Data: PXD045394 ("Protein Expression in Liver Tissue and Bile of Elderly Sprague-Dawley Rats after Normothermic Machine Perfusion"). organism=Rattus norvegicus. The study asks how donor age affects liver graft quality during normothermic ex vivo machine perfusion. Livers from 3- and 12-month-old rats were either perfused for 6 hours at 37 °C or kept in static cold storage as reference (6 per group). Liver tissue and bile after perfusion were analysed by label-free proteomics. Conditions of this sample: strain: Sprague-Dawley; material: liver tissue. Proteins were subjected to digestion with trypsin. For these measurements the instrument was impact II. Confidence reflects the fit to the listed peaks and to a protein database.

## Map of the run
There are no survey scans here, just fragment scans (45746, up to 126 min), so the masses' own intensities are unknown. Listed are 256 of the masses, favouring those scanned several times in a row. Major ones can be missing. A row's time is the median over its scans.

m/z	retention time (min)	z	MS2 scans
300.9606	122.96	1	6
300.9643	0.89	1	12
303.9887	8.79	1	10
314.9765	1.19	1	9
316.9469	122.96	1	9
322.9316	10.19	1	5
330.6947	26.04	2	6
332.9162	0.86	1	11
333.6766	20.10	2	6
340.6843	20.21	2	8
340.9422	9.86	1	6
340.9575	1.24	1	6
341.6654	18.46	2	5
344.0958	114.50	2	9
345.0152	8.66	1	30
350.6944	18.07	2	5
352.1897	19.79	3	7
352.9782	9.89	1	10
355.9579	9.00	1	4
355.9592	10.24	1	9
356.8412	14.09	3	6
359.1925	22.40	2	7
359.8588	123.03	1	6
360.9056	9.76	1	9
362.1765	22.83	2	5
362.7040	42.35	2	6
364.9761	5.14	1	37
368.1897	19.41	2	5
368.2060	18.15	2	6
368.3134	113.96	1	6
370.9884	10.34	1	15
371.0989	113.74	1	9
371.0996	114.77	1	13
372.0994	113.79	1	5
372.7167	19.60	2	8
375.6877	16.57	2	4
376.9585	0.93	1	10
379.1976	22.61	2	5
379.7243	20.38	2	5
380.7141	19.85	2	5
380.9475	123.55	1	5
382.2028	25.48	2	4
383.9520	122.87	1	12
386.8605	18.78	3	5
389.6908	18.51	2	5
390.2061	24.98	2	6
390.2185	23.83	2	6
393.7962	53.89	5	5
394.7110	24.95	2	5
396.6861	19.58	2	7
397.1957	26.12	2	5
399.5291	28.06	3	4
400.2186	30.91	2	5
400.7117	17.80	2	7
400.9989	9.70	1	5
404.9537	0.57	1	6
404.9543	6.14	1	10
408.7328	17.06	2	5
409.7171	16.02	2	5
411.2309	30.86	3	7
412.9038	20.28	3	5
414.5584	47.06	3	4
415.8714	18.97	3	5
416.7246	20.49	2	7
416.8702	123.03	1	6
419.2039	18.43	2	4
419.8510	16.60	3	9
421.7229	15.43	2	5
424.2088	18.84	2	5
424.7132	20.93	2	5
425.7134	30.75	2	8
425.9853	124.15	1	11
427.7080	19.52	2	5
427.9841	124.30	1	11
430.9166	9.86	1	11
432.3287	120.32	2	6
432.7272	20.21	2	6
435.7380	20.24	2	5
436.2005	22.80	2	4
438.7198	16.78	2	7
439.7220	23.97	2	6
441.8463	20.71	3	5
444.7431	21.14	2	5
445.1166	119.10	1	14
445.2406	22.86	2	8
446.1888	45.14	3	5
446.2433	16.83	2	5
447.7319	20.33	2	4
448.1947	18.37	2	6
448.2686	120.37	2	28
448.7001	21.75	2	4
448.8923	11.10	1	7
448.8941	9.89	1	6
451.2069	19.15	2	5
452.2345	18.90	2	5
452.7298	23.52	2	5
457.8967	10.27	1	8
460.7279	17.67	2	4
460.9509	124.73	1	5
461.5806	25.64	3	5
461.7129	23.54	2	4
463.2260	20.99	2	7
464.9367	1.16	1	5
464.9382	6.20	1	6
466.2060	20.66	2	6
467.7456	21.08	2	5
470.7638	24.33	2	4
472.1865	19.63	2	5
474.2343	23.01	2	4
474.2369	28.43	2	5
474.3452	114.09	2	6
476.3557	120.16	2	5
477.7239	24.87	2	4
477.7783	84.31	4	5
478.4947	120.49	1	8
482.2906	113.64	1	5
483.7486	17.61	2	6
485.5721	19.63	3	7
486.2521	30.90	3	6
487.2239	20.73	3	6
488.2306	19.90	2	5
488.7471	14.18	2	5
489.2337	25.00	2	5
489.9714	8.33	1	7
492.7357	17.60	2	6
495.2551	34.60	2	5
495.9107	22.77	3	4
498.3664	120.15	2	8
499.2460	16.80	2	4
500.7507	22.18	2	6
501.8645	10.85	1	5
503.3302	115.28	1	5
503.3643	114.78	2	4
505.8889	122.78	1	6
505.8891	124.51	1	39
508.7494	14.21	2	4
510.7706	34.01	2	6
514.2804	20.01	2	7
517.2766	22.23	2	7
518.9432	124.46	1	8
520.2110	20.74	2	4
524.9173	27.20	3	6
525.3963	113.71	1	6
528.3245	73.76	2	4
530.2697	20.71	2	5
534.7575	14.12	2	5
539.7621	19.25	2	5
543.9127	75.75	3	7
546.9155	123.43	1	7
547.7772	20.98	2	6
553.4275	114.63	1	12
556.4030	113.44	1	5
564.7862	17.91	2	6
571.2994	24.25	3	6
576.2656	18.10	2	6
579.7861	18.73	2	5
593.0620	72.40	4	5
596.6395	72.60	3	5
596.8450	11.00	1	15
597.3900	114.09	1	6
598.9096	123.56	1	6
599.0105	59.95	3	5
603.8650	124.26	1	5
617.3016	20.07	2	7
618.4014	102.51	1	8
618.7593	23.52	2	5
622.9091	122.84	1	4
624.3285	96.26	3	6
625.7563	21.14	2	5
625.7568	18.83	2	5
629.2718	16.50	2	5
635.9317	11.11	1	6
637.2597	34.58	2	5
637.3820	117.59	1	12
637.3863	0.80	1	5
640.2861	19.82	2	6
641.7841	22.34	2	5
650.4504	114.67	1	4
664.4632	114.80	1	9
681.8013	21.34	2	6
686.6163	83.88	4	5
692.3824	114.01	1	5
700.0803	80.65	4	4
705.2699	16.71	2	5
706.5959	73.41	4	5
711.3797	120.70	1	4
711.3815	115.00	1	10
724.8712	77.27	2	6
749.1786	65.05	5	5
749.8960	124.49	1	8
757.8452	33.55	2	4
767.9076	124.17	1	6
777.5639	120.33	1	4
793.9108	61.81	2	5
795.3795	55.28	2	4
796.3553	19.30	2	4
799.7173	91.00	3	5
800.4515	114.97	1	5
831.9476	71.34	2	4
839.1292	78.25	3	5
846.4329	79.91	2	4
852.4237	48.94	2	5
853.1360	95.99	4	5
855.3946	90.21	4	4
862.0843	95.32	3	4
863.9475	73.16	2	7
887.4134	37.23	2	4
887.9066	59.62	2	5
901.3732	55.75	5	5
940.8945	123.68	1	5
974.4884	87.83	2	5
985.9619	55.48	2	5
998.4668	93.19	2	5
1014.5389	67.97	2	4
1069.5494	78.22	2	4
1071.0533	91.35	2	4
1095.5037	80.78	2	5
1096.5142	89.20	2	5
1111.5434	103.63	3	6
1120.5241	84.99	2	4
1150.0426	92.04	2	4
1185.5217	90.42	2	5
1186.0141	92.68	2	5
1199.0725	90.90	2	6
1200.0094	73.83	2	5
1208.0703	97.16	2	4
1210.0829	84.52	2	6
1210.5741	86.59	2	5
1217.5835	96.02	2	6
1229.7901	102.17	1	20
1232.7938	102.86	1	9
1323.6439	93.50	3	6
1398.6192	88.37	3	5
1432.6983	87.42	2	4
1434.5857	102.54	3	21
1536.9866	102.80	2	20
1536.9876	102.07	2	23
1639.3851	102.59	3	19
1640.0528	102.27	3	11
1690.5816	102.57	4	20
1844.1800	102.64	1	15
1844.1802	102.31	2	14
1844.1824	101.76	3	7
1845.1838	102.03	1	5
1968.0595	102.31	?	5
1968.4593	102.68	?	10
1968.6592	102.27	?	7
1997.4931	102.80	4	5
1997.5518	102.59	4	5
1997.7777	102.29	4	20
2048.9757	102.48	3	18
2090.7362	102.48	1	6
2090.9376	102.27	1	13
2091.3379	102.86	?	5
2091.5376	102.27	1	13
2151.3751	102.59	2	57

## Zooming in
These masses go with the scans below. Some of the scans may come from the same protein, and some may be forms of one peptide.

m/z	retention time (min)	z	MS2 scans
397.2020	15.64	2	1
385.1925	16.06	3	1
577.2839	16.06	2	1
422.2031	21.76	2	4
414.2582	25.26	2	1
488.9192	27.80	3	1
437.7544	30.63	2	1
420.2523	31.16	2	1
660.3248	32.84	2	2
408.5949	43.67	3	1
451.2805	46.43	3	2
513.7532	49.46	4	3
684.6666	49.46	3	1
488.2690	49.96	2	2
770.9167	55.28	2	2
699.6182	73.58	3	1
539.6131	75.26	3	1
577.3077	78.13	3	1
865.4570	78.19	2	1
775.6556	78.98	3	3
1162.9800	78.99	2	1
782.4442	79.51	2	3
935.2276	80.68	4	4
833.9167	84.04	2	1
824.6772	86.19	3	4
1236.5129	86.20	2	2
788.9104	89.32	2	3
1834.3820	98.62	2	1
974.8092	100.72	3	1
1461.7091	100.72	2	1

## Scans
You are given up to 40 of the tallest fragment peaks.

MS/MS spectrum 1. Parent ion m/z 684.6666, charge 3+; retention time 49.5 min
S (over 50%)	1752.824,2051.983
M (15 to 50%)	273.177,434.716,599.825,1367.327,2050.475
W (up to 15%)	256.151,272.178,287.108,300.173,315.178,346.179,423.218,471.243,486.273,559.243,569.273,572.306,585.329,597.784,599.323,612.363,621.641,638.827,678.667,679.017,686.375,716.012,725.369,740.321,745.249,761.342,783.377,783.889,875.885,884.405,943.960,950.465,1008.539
Peptide: LWSTDHDPEMVRPALER
Estimated probability: 90%
Protein: Aldo-keto reductase family 1 member D1 (Akr1d1, P31210)
Interpreted peaks: 272.178 is a(2), 300.173 is b(2), 486.273 is y(8)++, 585.329 is y(5), 599.323 is y(10)++, 678.667 is parent-H2O+++, 725.369 is y(12)++, 1752.824 is y(15), 2051.983 is parent

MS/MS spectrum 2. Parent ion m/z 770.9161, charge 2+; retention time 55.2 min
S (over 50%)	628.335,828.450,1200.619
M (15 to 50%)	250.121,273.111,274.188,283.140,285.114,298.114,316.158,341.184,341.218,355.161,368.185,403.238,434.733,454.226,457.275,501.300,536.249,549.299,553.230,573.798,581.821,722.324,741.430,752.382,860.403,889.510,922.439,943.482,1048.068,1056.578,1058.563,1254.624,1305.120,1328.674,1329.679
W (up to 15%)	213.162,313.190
Peptide: VIQGSLDSLPQEVR
Estimated probability: 99%
Protein: Phosphoenolpyruvate carboxykinase, cytosolic [GTP] (Pck1, P07379)
Interpreted peaks: 213.162 is b(2), 274.188 is y(2), 341.218 is b(3), 355.161 is int. PQE, 403.238 is y(3), 454.226 is int. PQEV, 628.335 is y(5), 741.430 is y(6), 828.450 is y(7), 943.482 is y(8), 1056.578 is y(9), 1200.619 is y(11), 1328.674 is y(12), 1329.679 is y(12) iso1

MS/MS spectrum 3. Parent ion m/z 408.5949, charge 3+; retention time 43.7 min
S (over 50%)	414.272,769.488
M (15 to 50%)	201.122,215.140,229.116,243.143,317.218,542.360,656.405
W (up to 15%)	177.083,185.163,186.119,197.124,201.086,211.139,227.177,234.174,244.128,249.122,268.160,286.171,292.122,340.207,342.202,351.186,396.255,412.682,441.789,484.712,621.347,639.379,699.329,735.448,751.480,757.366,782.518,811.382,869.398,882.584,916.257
Peptide: LEVILNKPGLK
Estimated probability: 99%
Protein: Aldo-keto reductase family 1 member D1 (Akr1d1, P31210)
Interpreted peaks: 201.122 is int. EV-CO, 215.140 is a(2), 229.116 is int. EV, 243.143 is int. NK, 317.218 is y(3), 342.202 is b(3), 414.272 is y(4), 441.789 is y(8)++, 542.360 is y(5), 639.379 is y(6)-NH3, 656.405 is y(6), 769.488 is y(7), 882.584 is y(8)

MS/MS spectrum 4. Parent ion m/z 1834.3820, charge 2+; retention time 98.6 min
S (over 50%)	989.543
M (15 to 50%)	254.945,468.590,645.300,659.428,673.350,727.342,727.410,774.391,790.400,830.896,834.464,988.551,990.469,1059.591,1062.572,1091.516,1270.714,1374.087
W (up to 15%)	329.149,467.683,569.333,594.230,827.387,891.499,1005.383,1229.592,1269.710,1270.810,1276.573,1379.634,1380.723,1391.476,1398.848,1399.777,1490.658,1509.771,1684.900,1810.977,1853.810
Peptide: NTIFTNVAETSDGGVYWEGIDEPLAPGVTITSWK
Estimated probability: 60%
Alternatives: other (confidence 40%)
Protein: Phosphoenolpyruvate carboxykinase, cytosolic [GTP] (Pck1, P07379), if the peptide is right
Interpreted peaks: 790.400 is b(7), 834.464 is y(7), 891.499 is y(8), 988.551 is y(9), 990.469 is b(9), 1059.591 is y(10), 1091.516 is b(10), 1269.710 is y(12), 1276.573 is b(12)-NH3, 1380.723 is y(13)-H2O

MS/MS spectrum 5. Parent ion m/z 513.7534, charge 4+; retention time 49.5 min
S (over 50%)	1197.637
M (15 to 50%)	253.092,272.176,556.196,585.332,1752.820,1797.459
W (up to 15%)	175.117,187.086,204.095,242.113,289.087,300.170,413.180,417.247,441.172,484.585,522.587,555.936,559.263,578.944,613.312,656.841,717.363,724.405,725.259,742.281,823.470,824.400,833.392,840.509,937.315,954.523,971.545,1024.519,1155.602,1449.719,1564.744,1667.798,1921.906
Same neutral mass as scan 1, at another charge and at about the same time. Recurring here: that scan's b(2), y(5) and y(15).
Peptide: LWSTDHDPEMVRPALER
Estimated probability: 99%
Protein: Aldo-keto reductase family 1 member D1 (Akr1d1, P31210)
Interpreted peaks: 175.117 is y(1), 253.092 is int. DH, 272.176 is a(2), 300.170 is b(2), 417.247 is y(3), 441.172 is int. STDH, 555.936 is y(14)+++, 585.332 is y(5), 613.312 is int. PEMVR, 656.841 is y(11)++, 724.405 is y(6)-NH3, 823.470 is y(7)-NH3, 824.400 is y(14)-H2O++, 833.392 is y(14)++, 840.509 is y(7), 954.523 is y(8)-NH3, 971.545 is y(8), 1197.637 is y(10), 1449.719 is y(12), 1564.744 is b(13), 1752.820 is y(15), 1921.906 is y(16)-NH3

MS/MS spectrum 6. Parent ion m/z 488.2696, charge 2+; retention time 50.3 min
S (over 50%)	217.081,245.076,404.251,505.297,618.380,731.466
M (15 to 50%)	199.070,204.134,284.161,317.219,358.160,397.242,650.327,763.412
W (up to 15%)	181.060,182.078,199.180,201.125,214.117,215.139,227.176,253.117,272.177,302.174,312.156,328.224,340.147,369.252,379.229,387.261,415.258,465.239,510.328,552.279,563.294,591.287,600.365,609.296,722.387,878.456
Peptide: DELLTSLGK
Estimated probability: 99%
Protein: Aldo-keto reductase family 1 member D1 (Akr1d1, P31210)
Interpreted peaks: 199.180 is int. LL-CO, 201.125 is int. SL, 204.134 is y(2), 215.139 is int. LT, 217.081 is a(2), 227.176 is int. LL, 245.076 is b(2), 317.219 is y(3), 328.224 is int. LLT, 340.147 is b(3)-H2O, 358.160 is b(3), 404.251 is y(4), 505.297 is y(5), 600.365 is y(6)-H2O, 618.380 is y(6), 731.466 is y(7)

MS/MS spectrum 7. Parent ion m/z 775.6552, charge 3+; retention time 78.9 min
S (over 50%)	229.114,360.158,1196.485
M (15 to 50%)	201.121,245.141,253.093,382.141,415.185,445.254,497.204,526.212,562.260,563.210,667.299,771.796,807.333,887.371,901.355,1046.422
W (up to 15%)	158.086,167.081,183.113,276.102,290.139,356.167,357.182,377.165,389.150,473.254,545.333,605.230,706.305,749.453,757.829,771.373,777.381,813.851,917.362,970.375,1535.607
Peptide: VEMLMWSDHPEYPFHDEY
Estimated probability: 90%
Protein: Aldo-keto reductase family 1 member D1 (Akr1d1, P31210)
Interpreted peaks: 201.121 is a(2), 229.114 is b(2), 253.093 is int. DH, 360.158 is b(3), 563.210 is y(4), 807.333 is y(6), 1196.485 is y(9), 1535.607 is y(12)

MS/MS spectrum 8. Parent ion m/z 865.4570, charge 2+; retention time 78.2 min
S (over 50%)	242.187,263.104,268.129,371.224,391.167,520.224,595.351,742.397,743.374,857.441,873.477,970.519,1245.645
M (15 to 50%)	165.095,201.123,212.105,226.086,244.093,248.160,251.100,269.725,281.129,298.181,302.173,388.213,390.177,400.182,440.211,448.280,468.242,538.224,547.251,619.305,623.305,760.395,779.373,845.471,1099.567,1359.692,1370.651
Peptide: IKENFQIFDFSLTK
Estimated probability: 99%
Protein: Aldo-keto reductase family 1 member D1 (Akr1d1, P31210)
Interpreted peaks: 201.123 is int. SL, 242.187 is b(2), 244.093 is int. EN, 248.160 is y(2), 263.104 is int. FD, 302.173 is int. SLT, 371.224 is b(3), 390.177 is int. NFQ, 448.280 is y(4), 468.242 is b(4)-NH3, 595.351 is y(5), 742.397 is b(6)-H2O, 743.374 is b(6)-NH3, 760.395 is b(6), 857.441 is y(7), 873.477 is b(7), 970.519 is y(8), 1245.645 is y(10), 1359.692 is y(11)

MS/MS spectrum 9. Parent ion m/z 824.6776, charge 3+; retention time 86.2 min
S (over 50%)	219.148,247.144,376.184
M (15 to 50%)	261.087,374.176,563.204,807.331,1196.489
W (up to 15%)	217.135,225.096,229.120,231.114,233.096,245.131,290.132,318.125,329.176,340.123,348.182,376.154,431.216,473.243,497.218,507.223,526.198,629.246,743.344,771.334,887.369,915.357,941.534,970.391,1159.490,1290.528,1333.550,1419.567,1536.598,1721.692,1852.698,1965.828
Against scan 7, the neutral mass is about 147.07 Da heavier. Shared peaks include scan 7's y(4), y(6) and y(9). Moved by the same mass: that scan's b(2) to 376.184 (b(3) here), b(3) to 507.223 (b(4) here).
Peptide: FVEMLMWSDHPEYPFHDEY
Estimated probability: 99%
Protein: Aldo-keto reductase family 1 member D1 (Akr1d1, P31210)
Interpreted peaks: 217.135 is int. ML-CO, 219.148 is a(2), 229.120 is int. VE, 245.131 is int. ML, 247.144 is b(2), 290.132 is int. MW-CO, 318.125 is int. MW, 340.123 is int. SDH, 374.176 is int. EML, 376.184 is b(3), 473.243 is int. VEML, 507.223 is b(4), 563.204 is y(4), 807.331 is y(6), 970.391 is y(7), 1196.489 is y(9), 1333.550 is y(10), 1721.692 is y(13), 1852.698 is y(14), 1965.828 is y(15)

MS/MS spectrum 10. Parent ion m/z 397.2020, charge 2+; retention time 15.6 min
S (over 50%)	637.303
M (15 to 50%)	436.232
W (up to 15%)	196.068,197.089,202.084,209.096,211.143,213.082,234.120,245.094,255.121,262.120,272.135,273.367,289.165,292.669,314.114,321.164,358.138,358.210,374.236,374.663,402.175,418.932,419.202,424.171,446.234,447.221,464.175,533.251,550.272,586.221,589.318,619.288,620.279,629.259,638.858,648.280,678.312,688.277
Peptide: GVSNFNR
Estimated probability: 99%
Protein: Aldo-keto reductase family 1 member D1 (Akr1d1, P31210) (or a close relative)
Interpreted peaks: 202.084 is int. SN, 262.120 is int. NF, 272.135 is y(2)-NH3, 289.165 is y(2), 419.202 is y(3)-NH3, 436.232 is y(3), 533.251 is y(4)-NH3, 550.272 is y(4), 619.288 is b(6), 620.279 is y(5)-NH3, 637.303 is y(5)

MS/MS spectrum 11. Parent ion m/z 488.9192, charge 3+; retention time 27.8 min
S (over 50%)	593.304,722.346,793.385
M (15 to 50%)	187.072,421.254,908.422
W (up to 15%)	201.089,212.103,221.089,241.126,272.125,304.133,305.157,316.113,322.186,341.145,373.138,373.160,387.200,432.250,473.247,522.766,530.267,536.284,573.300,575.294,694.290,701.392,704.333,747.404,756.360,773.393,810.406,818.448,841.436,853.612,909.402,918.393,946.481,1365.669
Peptide: VGYTVTAPEDTRR
Estimated probability: 90%
Protein: Phosphomannomutase (Pmm2, B5DF46)
Interpreted peaks: 387.200 is y(6)++, 473.247 is y(8)++, 522.766 is y(9)++, 530.267 is y(4)-NH3, 573.300 is y(10)++, 756.360 is y(6)-NH3, 773.393 is y(6), 1365.669 is y(12)

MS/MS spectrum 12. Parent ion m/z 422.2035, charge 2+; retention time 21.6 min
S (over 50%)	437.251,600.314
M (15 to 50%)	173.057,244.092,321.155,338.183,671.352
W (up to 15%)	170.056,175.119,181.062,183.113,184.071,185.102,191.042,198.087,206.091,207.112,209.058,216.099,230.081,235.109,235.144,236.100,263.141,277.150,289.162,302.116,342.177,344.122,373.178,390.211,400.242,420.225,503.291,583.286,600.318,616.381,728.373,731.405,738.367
Peptide: DGAYVYR
Estimated probability: 99%
Protein: Aldo-keto reductase family 1 member D1 (Akr1d1, P31210)
Interpreted peaks: 173.057 is b(2), 175.119 is y(1), 207.112 is int. AY-CO, 216.099 is a(3), 235.109 is int. AY, 235.144 is int. YV-CO, 244.092 is b(3), 263.141 is int. YV, 321.155 is y(2)-NH3, 338.183 is y(2), 420.225 is y(3)-NH3, 437.251 is y(3), 583.286 is y(4)-NH3, 600.314 is y(4), 671.352 is y(5), 728.373 is y(6)

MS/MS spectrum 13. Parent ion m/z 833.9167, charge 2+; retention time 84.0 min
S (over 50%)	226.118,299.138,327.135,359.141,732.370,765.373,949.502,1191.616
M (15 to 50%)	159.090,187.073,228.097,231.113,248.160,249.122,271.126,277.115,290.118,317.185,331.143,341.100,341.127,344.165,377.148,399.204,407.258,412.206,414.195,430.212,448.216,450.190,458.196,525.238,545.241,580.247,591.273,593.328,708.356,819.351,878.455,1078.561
Peptide: MGTSVLEALGDGEFIK
Estimated probability: 99%
Protein: Phosphoenolpyruvate carboxykinase, cytosolic [GTP] (Pck1, P07379)
Interpreted peaks: 290.118 is b(3), 359.141 is b(4)-H2O, 377.148 is b(4), 407.258 is y(3), 593.328 is y(5), 708.356 is y(6), 765.373 is y(7), 878.455 is y(8), 949.502 is y(9), 1078.561 is y(10), 1191.616 is y(11)

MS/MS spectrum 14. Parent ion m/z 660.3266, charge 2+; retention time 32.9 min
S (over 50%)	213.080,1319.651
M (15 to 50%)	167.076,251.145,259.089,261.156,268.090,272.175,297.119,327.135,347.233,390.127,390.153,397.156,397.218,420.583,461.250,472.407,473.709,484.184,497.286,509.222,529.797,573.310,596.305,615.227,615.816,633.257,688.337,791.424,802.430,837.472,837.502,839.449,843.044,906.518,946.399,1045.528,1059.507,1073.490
Peptide: EEMKDIEALNK
Estimated probability: 99%
Protein: Aldo-keto reductase family 1 member D1 (Akr1d1, P31210)
Interpreted peaks: 259.089 is b(2), 261.156 is y(2), 390.127 is b(3), 473.709 is b(8)++, 633.257 is b(5), 802.430 is y(7), 1059.507 is b(9), 1319.651 is parent

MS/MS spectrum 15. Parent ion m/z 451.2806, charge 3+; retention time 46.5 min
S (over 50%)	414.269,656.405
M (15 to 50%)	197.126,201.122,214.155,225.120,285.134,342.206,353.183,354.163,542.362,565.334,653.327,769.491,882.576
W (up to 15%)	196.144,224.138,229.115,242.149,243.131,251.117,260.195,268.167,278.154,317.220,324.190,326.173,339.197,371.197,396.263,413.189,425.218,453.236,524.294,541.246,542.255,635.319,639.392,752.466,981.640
Relative to scan 3, the neutral mass is about 128.06 Da heavier. Recurring here: scan 3's y(3), y(4), y(5), y(6), y(7) and y(8).
Peptide: QLEVILNKPGLK
Estimated probability: 99%
Protein: Aldo-keto reductase family 1 member D1 (Akr1d1, P31210)
Interpreted peaks: 201.122 is int. EV-CO, 214.155 is a(2), 224.138 is b(2)-H2O, 225.120 is b(2)-NH3, 229.115 is int. EV, 242.149 is b(2), 243.131 is int. LE, 260.195 is y(2), 317.220 is y(3), 353.183 is b(3)-H2O, 354.163 is b(3)-NH3, 371.197 is b(3), 414.269 is y(4), 453.236 is b(4)-NH3, 542.362 is y(5), 565.334 is b(5)-H2O, 656.405 is y(6), 752.466 is y(7)-NH3, 769.491 is y(7), 882.576 is y(8), 981.640 is y(9)

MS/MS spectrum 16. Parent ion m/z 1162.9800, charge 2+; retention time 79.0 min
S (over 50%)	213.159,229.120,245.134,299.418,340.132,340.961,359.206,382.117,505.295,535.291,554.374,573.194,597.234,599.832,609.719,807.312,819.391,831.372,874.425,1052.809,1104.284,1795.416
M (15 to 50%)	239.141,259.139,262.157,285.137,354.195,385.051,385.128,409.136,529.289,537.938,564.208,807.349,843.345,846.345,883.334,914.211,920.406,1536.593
Peptide: no reliable match

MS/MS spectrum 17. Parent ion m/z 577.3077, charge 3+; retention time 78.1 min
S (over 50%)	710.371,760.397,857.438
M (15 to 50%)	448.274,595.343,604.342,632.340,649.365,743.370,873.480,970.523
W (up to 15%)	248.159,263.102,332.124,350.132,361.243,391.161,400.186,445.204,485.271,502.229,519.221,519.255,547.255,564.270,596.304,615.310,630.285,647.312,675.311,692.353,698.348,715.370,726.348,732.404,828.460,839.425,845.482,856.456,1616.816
The same neutral mass as scan 8, at another charge and at about the same time. Recurring here: that scan's b(6), b(7), y(2), y(4), y(5), y(7) and y(8).
Peptide: IKENFQIFDFSLTK
Estimated probability: 99%
Protein: Aldo-keto reductase family 1 member D1 (Akr1d1, P31210)
Interpreted peaks: 248.159 is y(2), 263.102 is int. FD, 332.124 is int. DFS-H2O, 350.132 is int. DFS, 361.243 is y(3), 391.161 is int. ENF, 448.274 is y(4), 485.271 is b(4), 519.221 is int. ENFQ, 519.255 is int. KENF, 595.343 is y(5), 604.342 is a(5), 615.310 is b(5)-NH3, 632.340 is b(5), 692.353 is y(6)-H2O, 710.371 is y(6), 732.404 is a(6), 743.370 is b(6)-NH3, 760.397 is b(6), 839.425 is y(7)-H2O, 845.482 is a(7), 856.456 is b(7)-NH3, 857.438 is y(7), 873.480 is b(7), 970.523 is y(8), 1616.816 is y(13)

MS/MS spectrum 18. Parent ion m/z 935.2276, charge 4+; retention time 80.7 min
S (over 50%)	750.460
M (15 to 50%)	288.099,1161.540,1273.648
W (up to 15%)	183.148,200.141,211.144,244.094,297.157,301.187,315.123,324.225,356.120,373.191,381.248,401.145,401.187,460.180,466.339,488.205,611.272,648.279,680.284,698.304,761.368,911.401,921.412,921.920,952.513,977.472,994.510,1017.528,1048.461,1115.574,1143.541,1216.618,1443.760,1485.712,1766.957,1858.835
Peptide: [+42.0106]-MNLSTANHHIPLNDGNSIPIIGLGTYSDPRPVPGK
Estimated probability: 90%
Protein: Aldo-keto reductase family 1 member D1 (Akr1d1, P31210)
Interpreted peaks: 183.148 is int. IP-CO, 211.144 is int. IP, 288.099 is b(2), 301.187 is y(3), 324.225 is int. IPL, 373.191 is a(3), 381.248 is int. PIIG, 401.187 is b(3), 488.205 is b(4), 611.272 is int. PLNDGN, 750.460 is y(7), 911.401 is b(8), 921.412 is b(17)-NH3++, 921.920 is b(17)-NH3++ iso1, 952.513 is y(9), 977.472 is b(18)-H2O++, 1048.461 is b(9), 1115.574 is y(10), 1143.541 is b(10)-H2O, 1161.540 is b(10), 1216.618 is y(11), 1273.648 is y(12), 1443.760 is y(14), 1485.712 is b(13), 1766.957 is y(17), 1858.835 is b(17)

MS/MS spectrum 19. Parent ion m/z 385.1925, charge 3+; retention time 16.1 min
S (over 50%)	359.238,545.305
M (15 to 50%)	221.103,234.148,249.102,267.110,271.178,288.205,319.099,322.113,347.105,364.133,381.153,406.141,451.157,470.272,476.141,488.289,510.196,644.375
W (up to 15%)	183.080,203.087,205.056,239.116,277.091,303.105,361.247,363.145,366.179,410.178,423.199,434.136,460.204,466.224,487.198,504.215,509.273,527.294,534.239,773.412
Peptide: NEHEVGEAIR
Estimated probability: 90%
Protein: Aldo-keto reductase family 1 member D1 (Akr1d1, P31210)
Interpreted peaks: 239.116 is int. EH-CO, 267.110 is int. EH, 271.178 is y(2)-NH3, 288.205 is y(2), 359.238 is y(3), 363.145 is b(3)-H2O, 366.179 is int. HEV, 381.153 is b(3), 423.199 is int. HEVG, 470.272 is y(4)-H2O, 488.289 is y(4), 510.196 is b(4), 527.294 is y(5)-H2O, 545.305 is y(5), 644.375 is y(6), 773.412 is y(7)

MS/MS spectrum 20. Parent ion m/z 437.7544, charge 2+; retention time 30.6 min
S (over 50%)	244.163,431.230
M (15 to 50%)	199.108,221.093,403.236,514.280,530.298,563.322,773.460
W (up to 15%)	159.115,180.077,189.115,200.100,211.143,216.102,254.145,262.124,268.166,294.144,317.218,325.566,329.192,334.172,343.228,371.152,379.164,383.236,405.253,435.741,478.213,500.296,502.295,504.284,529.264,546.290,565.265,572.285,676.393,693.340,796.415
Peptide: TPIGYVPK
Estimated probability: 98%
Protein: Phosphoenolpyruvate carboxykinase, cytosolic [GTP] (Pck1, P07379)
Interpreted peaks: 199.108 is b(2), 244.163 is y(2), 268.166 is int. PIG, 334.172 is int. IGY, 343.228 is y(3), 431.230 is int. PIGY, 530.298 is int. PIGYV, 546.290 is y(5)-NH3, 563.322 is y(5), 676.393 is y(6), 773.460 is y(7)

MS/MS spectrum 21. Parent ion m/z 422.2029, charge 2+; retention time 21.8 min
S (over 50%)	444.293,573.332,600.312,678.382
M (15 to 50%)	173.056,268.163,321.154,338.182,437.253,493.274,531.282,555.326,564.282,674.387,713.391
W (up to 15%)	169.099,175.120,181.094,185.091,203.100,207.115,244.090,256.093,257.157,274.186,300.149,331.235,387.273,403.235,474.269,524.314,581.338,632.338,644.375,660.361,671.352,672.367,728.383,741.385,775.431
Same precursor as scan 12 and at about the same time. Shared peaks include scan 12's b(2), b(3), y(1), y(2), y(3), y(4), y(5) and y(6).
Peptide: DGAYVYR
Estimated probability: 99%
Protein: Aldo-keto reductase family 1 member D1 (Akr1d1, P31210)
Interpreted peaks: 173.056 is b(2), 175.120 is y(1), 244.090 is b(3), 321.154 is y(2)-NH3, 338.182 is y(2), 437.253 is y(3), 600.312 is y(4), 671.352 is y(5), 728.383 is y(6)

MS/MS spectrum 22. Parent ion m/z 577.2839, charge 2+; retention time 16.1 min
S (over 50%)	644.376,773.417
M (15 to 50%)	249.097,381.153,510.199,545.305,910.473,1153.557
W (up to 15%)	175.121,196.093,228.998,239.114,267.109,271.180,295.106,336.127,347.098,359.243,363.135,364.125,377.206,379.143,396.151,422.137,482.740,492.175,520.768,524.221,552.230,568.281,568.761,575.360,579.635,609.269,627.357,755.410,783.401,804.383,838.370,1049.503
The same neutral mass as scan 19, in a different charge state and at about the same time. Recurring here: scan 19's b(3), b(4), y(3), y(5), y(6) and y(7).
Peptide: NEHEVGEAIR
Estimated probability: 99%
Protein: Aldo-keto reductase family 1 member D1 (Akr1d1, P31210)
Interpreted peaks: 175.121 is y(1), 239.114 is int. EH-CO, 267.109 is int. EH, 271.180 is y(2)-NH3, 359.243 is y(3), 363.135 is b(3)-H2O, 364.125 is b(3)-NH3, 381.153 is b(3), 396.151 is int. EHE, 492.175 is b(4)-H2O, 510.199 is b(4), 545.305 is y(5), 568.281 is parent-H2O++, 568.761 is parent-NH3++, 609.269 is b(5), 627.357 is y(6)-NH3, 644.376 is y(6), 755.410 is y(7)-H2O, 773.417 is y(7), 910.473 is y(8)

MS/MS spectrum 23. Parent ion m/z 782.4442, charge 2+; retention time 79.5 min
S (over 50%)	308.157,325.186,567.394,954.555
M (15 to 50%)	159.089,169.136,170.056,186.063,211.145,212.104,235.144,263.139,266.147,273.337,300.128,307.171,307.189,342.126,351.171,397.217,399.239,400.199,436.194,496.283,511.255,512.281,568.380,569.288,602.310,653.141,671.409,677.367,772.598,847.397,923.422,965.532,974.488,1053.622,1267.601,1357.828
Peptide: NPLWVNVSSPPLLK
Estimated probability: 90%
Protein: Aldo-keto reductase family 1 member D1 (Akr1d1, P31210)
Interpreted peaks: 159.089 is Imm-W, 212.104 is b(2), 307.171 is b(3)-H2O, 308.157 is b(3)-NH3, 325.186 is b(3), 399.239 is int. LWV, 400.199 is int. WVN, 567.394 is y(5), 954.555 is y(9), 1053.622 is y(10)

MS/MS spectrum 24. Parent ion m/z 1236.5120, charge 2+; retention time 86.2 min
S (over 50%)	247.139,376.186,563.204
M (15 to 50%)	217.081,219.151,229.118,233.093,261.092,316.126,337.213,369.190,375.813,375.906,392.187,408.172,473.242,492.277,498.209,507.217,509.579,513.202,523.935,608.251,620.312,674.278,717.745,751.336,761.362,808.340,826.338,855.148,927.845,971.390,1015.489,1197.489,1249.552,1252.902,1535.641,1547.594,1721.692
Same neutral mass as scan 9, in a different charge state and at about the same time. The peaks in common include that scan's b(2), b(3), b(4), y(4) and y(13).
Peptide: FVEMLMWSDHPEYPFHDEY
Estimated probability: 90%
Protein: Aldo-keto reductase family 1 member D1 (Akr1d1, P31210)
Interpreted peaks: 219.151 is a(2), 247.139 is b(2), 376.186 is b(3), 473.242 is int. VEML, 507.217 is b(4), 563.204 is y(4), 620.312 is b(5), 751.336 is b(6), 1721.692 is y(13)

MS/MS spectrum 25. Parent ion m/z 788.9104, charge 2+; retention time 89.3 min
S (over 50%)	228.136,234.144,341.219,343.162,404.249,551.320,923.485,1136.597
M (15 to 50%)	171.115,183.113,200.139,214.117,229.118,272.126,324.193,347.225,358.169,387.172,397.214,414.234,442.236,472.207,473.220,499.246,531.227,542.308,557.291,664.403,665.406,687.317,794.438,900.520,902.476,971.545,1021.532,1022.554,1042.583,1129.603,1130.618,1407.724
Peptide: GLGDVNVEELFGISK
Estimated probability: 99%
Protein: Phosphoenolpyruvate carboxykinase, cytosolic [GTP] (Pck1, P07379)
Interpreted peaks: 171.115 is b(2), 200.139 is a(3), 228.136 is b(3), 234.144 is y(2), 272.126 is int. GDV, 343.162 is b(4), 347.225 is y(3), 404.249 is y(4), 414.234 is a(5), 442.236 is b(5), 472.207 is int. NVEE, 551.320 is y(5), 664.403 is y(6)

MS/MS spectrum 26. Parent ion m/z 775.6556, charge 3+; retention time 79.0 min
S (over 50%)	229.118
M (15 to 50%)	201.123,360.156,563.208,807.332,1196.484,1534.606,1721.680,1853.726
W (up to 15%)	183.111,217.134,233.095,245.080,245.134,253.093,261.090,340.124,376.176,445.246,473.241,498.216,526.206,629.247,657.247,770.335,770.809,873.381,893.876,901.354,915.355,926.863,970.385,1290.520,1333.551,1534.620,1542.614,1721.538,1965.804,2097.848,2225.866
The same precursor as scan 7 and at about the same time. Shared peaks include scan 7's b(2), b(3), y(4), y(6) and y(9).
Peptide: VEMLMWSDHPEYPFHDEY
Estimated probability: 99%
Protein: Aldo-keto reductase family 1 member D1 (Akr1d1, P31210)
Interpreted peaks: 201.123 is a(2), 229.118 is b(2), 233.095 is int. EM-CO, 253.093 is int. DH, 261.090 is int. EM, 340.124 is int. SDH, 360.156 is b(3), 445.246 is a(4), 473.241 is b(4), 526.206 is int. WSDH, 563.208 is y(4), 807.332 is y(6), 926.863 is y(14)++, 970.385 is y(7), 1196.484 is y(9), 1333.551 is y(10), 1721.680 is y(13), 1965.804 is y(15), 2225.866 is y(17)

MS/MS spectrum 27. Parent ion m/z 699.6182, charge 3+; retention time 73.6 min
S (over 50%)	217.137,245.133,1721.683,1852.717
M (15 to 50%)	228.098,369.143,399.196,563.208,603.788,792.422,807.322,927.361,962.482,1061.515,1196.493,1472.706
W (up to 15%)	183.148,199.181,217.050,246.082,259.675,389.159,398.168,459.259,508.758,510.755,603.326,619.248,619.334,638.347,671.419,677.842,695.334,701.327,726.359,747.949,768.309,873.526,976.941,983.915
Relative to scan 7, the neutral mass is about 228.11 Da lighter. Shared peaks include that scan's y(4), y(6) and y(9).
Peptide: MLMWSDHPEYPFHDEY
Estimated probability: 90%
Protein: Aldo-keto reductase family 1 member D1 (Akr1d1, P31210)
Interpreted peaks: 217.137 is a(2), 245.133 is b(2), 563.208 is y(4), 768.309 is y(12)++, 807.322 is y(6), 1196.493 is y(9), 1721.683 is y(13), 1852.717 is y(14)

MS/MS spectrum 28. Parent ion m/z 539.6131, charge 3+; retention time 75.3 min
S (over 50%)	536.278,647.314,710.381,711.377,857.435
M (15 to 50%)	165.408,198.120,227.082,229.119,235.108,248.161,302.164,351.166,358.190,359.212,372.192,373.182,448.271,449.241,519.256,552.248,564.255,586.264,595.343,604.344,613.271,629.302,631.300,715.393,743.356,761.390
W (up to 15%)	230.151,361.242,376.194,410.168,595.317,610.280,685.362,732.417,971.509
Compared with scan 8, this peptide measures about 113.08 Da lighter. The peaks in common include that scan's y(2), y(4), y(5) and y(7). Moved by the same mass: that scan's b(6) to 647.314 (b(5) here).
Peptide: KENFQIFDFSLTK
Estimated probability: 99%
Protein: Aldo-keto reductase family 1 member D1 (Akr1d1, P31210)
Interpreted peaks: 230.151 is a(2), 235.108 is int. FS, 248.161 is y(2), 361.242 is y(3), 372.192 is b(3), 410.168 is int. FDF, 448.271 is y(4), 449.241 is int. FSLT, 519.256 is b(4), 595.343 is y(5), 629.302 is b(5)-H2O, 647.314 is b(5), 710.381 is y(6), 857.435 is y(7)

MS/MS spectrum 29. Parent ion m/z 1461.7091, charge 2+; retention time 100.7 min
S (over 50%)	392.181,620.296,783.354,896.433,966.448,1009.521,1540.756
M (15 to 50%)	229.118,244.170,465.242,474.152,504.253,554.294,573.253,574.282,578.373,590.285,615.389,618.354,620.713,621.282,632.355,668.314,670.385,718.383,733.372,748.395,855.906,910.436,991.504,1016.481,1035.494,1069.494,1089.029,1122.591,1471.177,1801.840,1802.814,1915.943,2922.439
Peptide: LDYIDLYIIEMPMAFKPGEEFYPK
Estimated probability: 90%
Protein: Aldo-keto reductase family 1 member D1 (Akr1d1, P31210)
Interpreted peaks: 229.118 is b(2), 244.170 is y(2), 392.181 is b(3), 554.294 is y(4), 620.296 is b(5), 733.372 is b(6), 896.433 is b(7), 966.448 is y(8), 991.504 is b(8)-H2O, 1009.521 is b(8), 1122.591 is b(9), 1540.756 is y(13), 2922.439 is parent

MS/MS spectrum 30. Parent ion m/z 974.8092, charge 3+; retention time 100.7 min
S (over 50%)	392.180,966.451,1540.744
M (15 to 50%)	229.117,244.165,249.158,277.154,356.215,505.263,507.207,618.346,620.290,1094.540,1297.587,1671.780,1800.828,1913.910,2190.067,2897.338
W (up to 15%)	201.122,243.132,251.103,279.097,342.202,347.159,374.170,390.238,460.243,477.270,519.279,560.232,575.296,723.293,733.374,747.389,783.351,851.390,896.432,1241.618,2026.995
The same neutral mass as scan 29, in a different charge state and at about the same time. Recurring here: scan 29's b(2), b(3), b(5), b(6), b(7), y(2), y(8) and y(13).
Peptide: LDYIDLYIIEMPMAFKPGEEFYPK
Estimated probability: 99%
Protein: Aldo-keto reductase family 1 member D1 (Akr1d1, P31210)
Interpreted peaks: 201.122 is a(2), 229.117 is b(2), 243.132 is int. IE, 244.165 is y(2), 249.158 is int. YI-CO, 251.103 is int. DY-CO, 277.154 is int. YI, 279.097 is int. DY, 342.202 is int. IDL, 356.215 is int. IIE, 374.170 is b(3)-H2O, 390.238 is int. LYI, 392.180 is b(3), 477.270 is a(4), 505.263 is b(4), 507.207 is int. DYID, 519.279 is int. YIIE, 560.232 is int. PGEEF, 575.296 is int. PMAFK, 620.290 is b(5), 723.293 is int. PGEEFY, 733.374 is b(6), 851.390 is y(7)-H2O, 896.432 is b(7), 966.451 is y(8), 1094.540 is y(9), 1241.618 is y(10), 1540.744 is y(13), 1671.780 is y(14), 1800.828 is y(15), 1913.910 is y(16), 2026.995 is y(17), 2190.067 is y(18)

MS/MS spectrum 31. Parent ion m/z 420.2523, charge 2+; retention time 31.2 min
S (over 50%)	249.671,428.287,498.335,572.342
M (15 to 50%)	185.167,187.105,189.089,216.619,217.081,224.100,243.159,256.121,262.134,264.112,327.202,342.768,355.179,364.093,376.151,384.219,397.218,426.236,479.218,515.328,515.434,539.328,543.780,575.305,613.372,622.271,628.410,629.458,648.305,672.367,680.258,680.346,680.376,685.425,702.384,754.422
Peptide: GPLGSPLAK
Estimated probability: 99%
Protein: Phosphoenolpyruvate carboxykinase, cytosolic [GTP] (Pck1, P07379)
Interpreted peaks: 428.287 is y(4), 515.328 is y(5), 572.342 is y(6), 685.425 is y(7)

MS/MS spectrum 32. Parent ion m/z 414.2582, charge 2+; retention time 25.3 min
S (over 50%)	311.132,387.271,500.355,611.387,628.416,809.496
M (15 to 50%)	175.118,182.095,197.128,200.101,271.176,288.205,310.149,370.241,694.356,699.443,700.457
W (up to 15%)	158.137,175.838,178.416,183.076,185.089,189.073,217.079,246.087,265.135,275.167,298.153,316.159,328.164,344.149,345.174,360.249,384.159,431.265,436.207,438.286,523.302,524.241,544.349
Peptide: QAQIVLR
Estimated probability: 99%
Protein: Aldo-keto reductase family 1 member D1 (Akr1d1, P31210)
Interpreted peaks: 175.118 is y(1), 182.095 is b(2)-H2O, 183.076 is b(2)-NH3, 200.101 is b(2), 271.176 is y(2)-NH3, 288.205 is y(2), 310.149 is b(3)-H2O, 311.132 is b(3)-NH3, 328.164 is b(3), 370.241 is y(3)-NH3, 387.271 is y(3), 500.355 is y(4), 611.387 is y(5)-NH3, 628.416 is y(5), 699.443 is y(6)

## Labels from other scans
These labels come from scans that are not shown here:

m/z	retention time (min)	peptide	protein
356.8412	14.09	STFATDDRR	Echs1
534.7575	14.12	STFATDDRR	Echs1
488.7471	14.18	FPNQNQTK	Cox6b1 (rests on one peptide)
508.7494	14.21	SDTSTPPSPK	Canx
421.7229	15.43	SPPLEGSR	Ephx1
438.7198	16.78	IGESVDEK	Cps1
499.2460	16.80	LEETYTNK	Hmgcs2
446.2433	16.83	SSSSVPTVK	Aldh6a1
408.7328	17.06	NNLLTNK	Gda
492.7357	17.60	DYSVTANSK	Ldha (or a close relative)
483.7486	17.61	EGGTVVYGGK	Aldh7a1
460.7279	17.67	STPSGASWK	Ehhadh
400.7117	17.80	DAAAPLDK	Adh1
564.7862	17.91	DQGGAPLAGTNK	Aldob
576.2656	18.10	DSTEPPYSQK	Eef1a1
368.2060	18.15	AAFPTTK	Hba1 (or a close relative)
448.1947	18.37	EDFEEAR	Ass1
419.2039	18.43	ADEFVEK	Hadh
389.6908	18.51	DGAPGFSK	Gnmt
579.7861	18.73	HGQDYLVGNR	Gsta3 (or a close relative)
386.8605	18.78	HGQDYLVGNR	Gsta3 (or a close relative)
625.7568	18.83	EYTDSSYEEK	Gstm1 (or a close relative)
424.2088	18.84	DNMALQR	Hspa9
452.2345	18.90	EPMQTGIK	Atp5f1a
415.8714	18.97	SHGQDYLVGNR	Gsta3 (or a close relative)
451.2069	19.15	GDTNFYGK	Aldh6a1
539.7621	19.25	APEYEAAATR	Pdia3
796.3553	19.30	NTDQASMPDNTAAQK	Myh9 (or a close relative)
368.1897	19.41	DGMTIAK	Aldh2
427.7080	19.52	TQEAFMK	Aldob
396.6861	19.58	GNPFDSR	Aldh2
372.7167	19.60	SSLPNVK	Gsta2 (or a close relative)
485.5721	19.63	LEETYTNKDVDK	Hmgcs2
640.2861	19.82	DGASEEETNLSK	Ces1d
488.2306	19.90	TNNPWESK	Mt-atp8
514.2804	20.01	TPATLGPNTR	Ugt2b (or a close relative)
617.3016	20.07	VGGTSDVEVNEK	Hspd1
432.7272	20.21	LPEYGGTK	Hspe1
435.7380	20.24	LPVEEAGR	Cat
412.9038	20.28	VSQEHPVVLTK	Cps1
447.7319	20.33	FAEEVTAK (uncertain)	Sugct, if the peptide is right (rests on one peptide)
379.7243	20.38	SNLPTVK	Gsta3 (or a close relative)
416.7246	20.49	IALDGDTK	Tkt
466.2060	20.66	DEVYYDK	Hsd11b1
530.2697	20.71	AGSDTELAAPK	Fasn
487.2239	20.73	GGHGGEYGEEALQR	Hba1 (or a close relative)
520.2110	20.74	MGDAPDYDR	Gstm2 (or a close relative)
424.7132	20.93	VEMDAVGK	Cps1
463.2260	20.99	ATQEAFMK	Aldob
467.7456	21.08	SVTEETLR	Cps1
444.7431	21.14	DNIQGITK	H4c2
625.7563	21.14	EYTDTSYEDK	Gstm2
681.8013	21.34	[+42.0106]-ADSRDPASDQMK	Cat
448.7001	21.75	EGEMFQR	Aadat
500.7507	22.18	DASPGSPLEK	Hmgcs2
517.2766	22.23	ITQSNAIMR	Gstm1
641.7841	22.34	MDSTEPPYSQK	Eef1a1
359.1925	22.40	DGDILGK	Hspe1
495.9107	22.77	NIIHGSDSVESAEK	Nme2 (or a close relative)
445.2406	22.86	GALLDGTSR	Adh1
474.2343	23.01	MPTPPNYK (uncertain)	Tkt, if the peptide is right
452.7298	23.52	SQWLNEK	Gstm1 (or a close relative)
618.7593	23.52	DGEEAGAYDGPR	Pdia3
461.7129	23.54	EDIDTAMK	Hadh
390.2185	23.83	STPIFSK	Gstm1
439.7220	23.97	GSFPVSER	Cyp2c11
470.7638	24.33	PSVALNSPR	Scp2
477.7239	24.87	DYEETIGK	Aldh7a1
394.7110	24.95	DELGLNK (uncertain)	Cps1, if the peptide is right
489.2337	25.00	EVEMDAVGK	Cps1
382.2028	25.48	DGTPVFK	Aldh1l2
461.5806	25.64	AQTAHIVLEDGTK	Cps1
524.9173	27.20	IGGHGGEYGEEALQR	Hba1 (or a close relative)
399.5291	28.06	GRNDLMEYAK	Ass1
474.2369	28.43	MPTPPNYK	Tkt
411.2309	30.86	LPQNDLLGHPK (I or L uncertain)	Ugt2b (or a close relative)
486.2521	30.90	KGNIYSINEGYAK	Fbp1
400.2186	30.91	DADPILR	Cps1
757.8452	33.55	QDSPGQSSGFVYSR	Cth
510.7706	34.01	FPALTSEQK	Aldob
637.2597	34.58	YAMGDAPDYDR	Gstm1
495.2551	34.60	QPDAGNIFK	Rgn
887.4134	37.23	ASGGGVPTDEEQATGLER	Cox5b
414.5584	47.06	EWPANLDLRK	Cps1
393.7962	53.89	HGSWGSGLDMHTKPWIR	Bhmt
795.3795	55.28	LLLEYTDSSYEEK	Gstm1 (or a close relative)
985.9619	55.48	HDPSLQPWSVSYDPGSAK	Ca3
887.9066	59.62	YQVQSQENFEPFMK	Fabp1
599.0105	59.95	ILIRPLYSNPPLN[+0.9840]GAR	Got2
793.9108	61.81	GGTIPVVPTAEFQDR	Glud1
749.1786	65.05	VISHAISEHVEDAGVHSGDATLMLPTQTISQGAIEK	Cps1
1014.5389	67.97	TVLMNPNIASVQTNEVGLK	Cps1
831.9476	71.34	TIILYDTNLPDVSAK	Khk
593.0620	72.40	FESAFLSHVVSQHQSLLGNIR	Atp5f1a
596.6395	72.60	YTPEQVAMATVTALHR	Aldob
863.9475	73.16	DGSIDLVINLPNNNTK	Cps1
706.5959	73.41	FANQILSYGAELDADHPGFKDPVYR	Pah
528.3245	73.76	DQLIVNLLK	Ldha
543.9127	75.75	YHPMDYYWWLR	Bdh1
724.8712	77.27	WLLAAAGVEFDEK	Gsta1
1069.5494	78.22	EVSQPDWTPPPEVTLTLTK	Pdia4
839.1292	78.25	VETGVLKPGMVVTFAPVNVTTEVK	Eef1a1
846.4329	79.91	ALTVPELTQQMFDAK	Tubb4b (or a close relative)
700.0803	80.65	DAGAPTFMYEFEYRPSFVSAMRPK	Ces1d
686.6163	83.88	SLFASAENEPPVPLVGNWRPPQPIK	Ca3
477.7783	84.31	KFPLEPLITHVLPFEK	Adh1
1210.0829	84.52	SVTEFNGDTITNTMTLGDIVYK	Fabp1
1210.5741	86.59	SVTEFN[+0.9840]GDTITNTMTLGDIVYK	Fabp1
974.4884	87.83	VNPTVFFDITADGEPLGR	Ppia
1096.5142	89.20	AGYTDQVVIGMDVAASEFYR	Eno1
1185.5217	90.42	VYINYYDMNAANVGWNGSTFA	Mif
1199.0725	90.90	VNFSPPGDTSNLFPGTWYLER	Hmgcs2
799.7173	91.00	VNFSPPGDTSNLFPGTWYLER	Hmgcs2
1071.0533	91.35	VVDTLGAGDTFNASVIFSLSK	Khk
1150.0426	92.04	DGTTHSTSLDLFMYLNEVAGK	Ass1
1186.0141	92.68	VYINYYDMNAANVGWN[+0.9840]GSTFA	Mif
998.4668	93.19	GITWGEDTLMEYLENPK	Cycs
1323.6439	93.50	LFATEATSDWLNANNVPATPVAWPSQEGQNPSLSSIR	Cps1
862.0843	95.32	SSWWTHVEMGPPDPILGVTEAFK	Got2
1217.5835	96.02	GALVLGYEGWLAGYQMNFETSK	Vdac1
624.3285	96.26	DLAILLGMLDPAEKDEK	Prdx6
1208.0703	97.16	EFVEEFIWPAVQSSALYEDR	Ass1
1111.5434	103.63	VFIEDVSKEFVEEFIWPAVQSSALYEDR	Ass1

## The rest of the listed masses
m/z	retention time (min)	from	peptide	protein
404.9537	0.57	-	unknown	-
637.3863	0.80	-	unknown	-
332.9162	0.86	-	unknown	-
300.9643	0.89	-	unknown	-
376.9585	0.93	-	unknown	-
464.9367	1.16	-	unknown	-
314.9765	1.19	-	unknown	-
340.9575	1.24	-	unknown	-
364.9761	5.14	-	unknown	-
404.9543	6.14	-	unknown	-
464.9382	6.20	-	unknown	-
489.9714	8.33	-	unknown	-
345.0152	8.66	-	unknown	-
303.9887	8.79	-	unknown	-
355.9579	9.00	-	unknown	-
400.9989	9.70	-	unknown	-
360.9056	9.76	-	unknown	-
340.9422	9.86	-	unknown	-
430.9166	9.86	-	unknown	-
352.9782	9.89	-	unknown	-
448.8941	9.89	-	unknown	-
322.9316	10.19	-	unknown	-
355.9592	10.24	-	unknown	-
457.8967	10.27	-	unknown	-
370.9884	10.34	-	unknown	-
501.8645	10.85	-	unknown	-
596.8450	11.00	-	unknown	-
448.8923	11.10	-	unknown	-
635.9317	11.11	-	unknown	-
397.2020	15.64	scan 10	GVSNFNR	Akr1d1 (or a close relative)
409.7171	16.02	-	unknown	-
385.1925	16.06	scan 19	NEHEVGEAIR	Akr1d1
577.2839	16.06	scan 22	NEHEVGEAIR	Akr1d1
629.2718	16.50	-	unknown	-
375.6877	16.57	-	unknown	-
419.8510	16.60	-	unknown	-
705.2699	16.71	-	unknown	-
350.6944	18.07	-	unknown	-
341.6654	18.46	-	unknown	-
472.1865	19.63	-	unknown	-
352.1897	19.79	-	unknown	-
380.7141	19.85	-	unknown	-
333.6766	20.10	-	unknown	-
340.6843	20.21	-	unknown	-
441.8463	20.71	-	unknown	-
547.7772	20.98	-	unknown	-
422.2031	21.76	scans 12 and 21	DGAYVYR	Akr1d1
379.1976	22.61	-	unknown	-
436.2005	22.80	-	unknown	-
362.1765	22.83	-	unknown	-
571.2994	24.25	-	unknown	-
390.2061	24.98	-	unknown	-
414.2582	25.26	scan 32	QAQIVLR	Akr1d1
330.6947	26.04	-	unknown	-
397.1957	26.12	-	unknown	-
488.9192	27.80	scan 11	VGYTVTAPEDTRR	Pmm2
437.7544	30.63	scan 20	TPIGYVPK	Pck1
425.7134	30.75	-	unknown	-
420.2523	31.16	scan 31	GPLGSPLAK	Pck1
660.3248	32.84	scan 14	EEMKDIEALNK	Akr1d1
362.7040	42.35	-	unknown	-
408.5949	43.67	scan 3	LEVILNKPGLK	Akr1d1
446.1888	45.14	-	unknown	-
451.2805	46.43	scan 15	QLEVILNKPGLK	Akr1d1
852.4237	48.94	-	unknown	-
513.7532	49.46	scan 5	LWSTDHDPEMVRPALER	Akr1d1
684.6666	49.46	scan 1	LWSTDHDPEMVRPALER	Akr1d1
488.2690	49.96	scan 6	DELLTSLGK	Akr1d1
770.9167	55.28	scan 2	VIQGSLDSLPQEVR	Pck1
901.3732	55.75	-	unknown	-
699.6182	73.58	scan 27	MLMWSDHPEYPFHDEY	Akr1d1
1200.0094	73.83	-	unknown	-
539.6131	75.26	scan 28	KENFQIFDFSLTK	Akr1d1
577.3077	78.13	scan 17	IKENFQIFDFSLTK	Akr1d1
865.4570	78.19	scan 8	IKENFQIFDFSLTK	Akr1d1
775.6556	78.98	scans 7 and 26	VEMLMWSDHPEYPFHDEY	Akr1d1
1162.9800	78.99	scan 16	unknown	-
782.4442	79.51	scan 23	NPLWVNVSSPPLLK	Akr1d1
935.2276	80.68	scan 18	[+42.0106]-MNLSTANHHIPLNDGNSIPIIGLGTYSDPRPVPGK	Akr1d1
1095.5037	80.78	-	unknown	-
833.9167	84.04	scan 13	MGTSVLEALGDGEFIK	Pck1
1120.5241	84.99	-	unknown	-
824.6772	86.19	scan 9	FVEMLMWSDHPEYPFHDEY	Akr1d1
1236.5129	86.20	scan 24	FVEMLMWSDHPEYPFHDEY	Akr1d1
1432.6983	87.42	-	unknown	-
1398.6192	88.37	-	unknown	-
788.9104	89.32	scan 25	GLGDVNVEELFGISK	Pck1
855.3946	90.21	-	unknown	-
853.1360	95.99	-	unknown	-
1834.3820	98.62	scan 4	NTIFTNVAETSDGGVYWEGIDEPLAPGVTITSWK (uncertain)	Pck1, if the peptide is right
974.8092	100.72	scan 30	LDYIDLYIIEMPMAFKPGEEFYPK	Akr1d1
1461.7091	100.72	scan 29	LDYIDLYIIEMPMAFKPGEEFYPK	Akr1d1
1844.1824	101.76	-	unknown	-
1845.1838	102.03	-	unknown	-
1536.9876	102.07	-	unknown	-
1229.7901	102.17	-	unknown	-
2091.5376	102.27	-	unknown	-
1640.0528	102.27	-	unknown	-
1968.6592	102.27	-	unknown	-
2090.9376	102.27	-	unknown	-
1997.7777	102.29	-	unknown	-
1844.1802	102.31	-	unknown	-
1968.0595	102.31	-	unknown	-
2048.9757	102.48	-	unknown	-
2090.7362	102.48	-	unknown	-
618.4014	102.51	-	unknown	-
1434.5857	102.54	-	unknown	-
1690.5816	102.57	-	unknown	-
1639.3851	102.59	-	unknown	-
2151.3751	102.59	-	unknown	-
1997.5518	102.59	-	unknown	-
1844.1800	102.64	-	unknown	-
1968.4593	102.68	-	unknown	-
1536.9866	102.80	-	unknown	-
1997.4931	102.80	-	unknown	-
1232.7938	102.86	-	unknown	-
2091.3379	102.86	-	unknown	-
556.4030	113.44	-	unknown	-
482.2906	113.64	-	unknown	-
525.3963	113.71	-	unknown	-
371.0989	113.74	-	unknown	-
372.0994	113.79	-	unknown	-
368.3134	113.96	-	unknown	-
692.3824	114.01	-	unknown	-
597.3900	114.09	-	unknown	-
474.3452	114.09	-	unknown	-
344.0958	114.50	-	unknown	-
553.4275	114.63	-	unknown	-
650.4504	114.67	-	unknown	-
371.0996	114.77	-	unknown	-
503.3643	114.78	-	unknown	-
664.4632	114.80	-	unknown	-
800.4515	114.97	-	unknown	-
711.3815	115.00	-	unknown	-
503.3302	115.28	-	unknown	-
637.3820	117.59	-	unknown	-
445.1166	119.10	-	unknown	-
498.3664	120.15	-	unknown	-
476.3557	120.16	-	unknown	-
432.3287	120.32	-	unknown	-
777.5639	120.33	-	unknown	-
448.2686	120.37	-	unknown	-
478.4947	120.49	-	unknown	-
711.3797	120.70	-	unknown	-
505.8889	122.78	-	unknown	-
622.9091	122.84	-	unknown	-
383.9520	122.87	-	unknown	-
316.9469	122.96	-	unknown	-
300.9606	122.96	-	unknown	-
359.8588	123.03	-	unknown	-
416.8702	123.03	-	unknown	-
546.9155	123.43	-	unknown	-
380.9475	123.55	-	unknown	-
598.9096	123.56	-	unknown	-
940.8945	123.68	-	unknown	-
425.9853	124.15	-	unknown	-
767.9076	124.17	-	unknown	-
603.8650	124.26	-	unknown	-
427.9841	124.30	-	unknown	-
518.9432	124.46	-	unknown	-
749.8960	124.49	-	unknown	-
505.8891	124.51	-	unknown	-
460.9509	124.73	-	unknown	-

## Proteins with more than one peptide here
- Scans 1, 3, 5, 6, 7, 8, 9, 10, 12, 14, 15, 17, 18, 19, 21, 22, 23, 24, 26, 27, 28, 29, 30 and 32: 17 peptides of Aldo-keto reductase family 1 member D1 (Akr1d1, P31210). These scans cover residues 1-35, 52-68, 87-103, 110-133, 166-172, 174-185, 227-249, 255-261, 280-304 and 308-326 of its 326 residues. 1 of the peptides could also come from a close relative.
- Scans 2, 13, 20, 25 and 31: 5 peptides of Phosphoenolpyruvate carboxykinase, cytosolic [GTP] (Pck1, P07379). These scans cover residues 15-28, 147-155, 176-191, 553-560 and 568-582 of its 622 residues. Scan 4 may belong here too.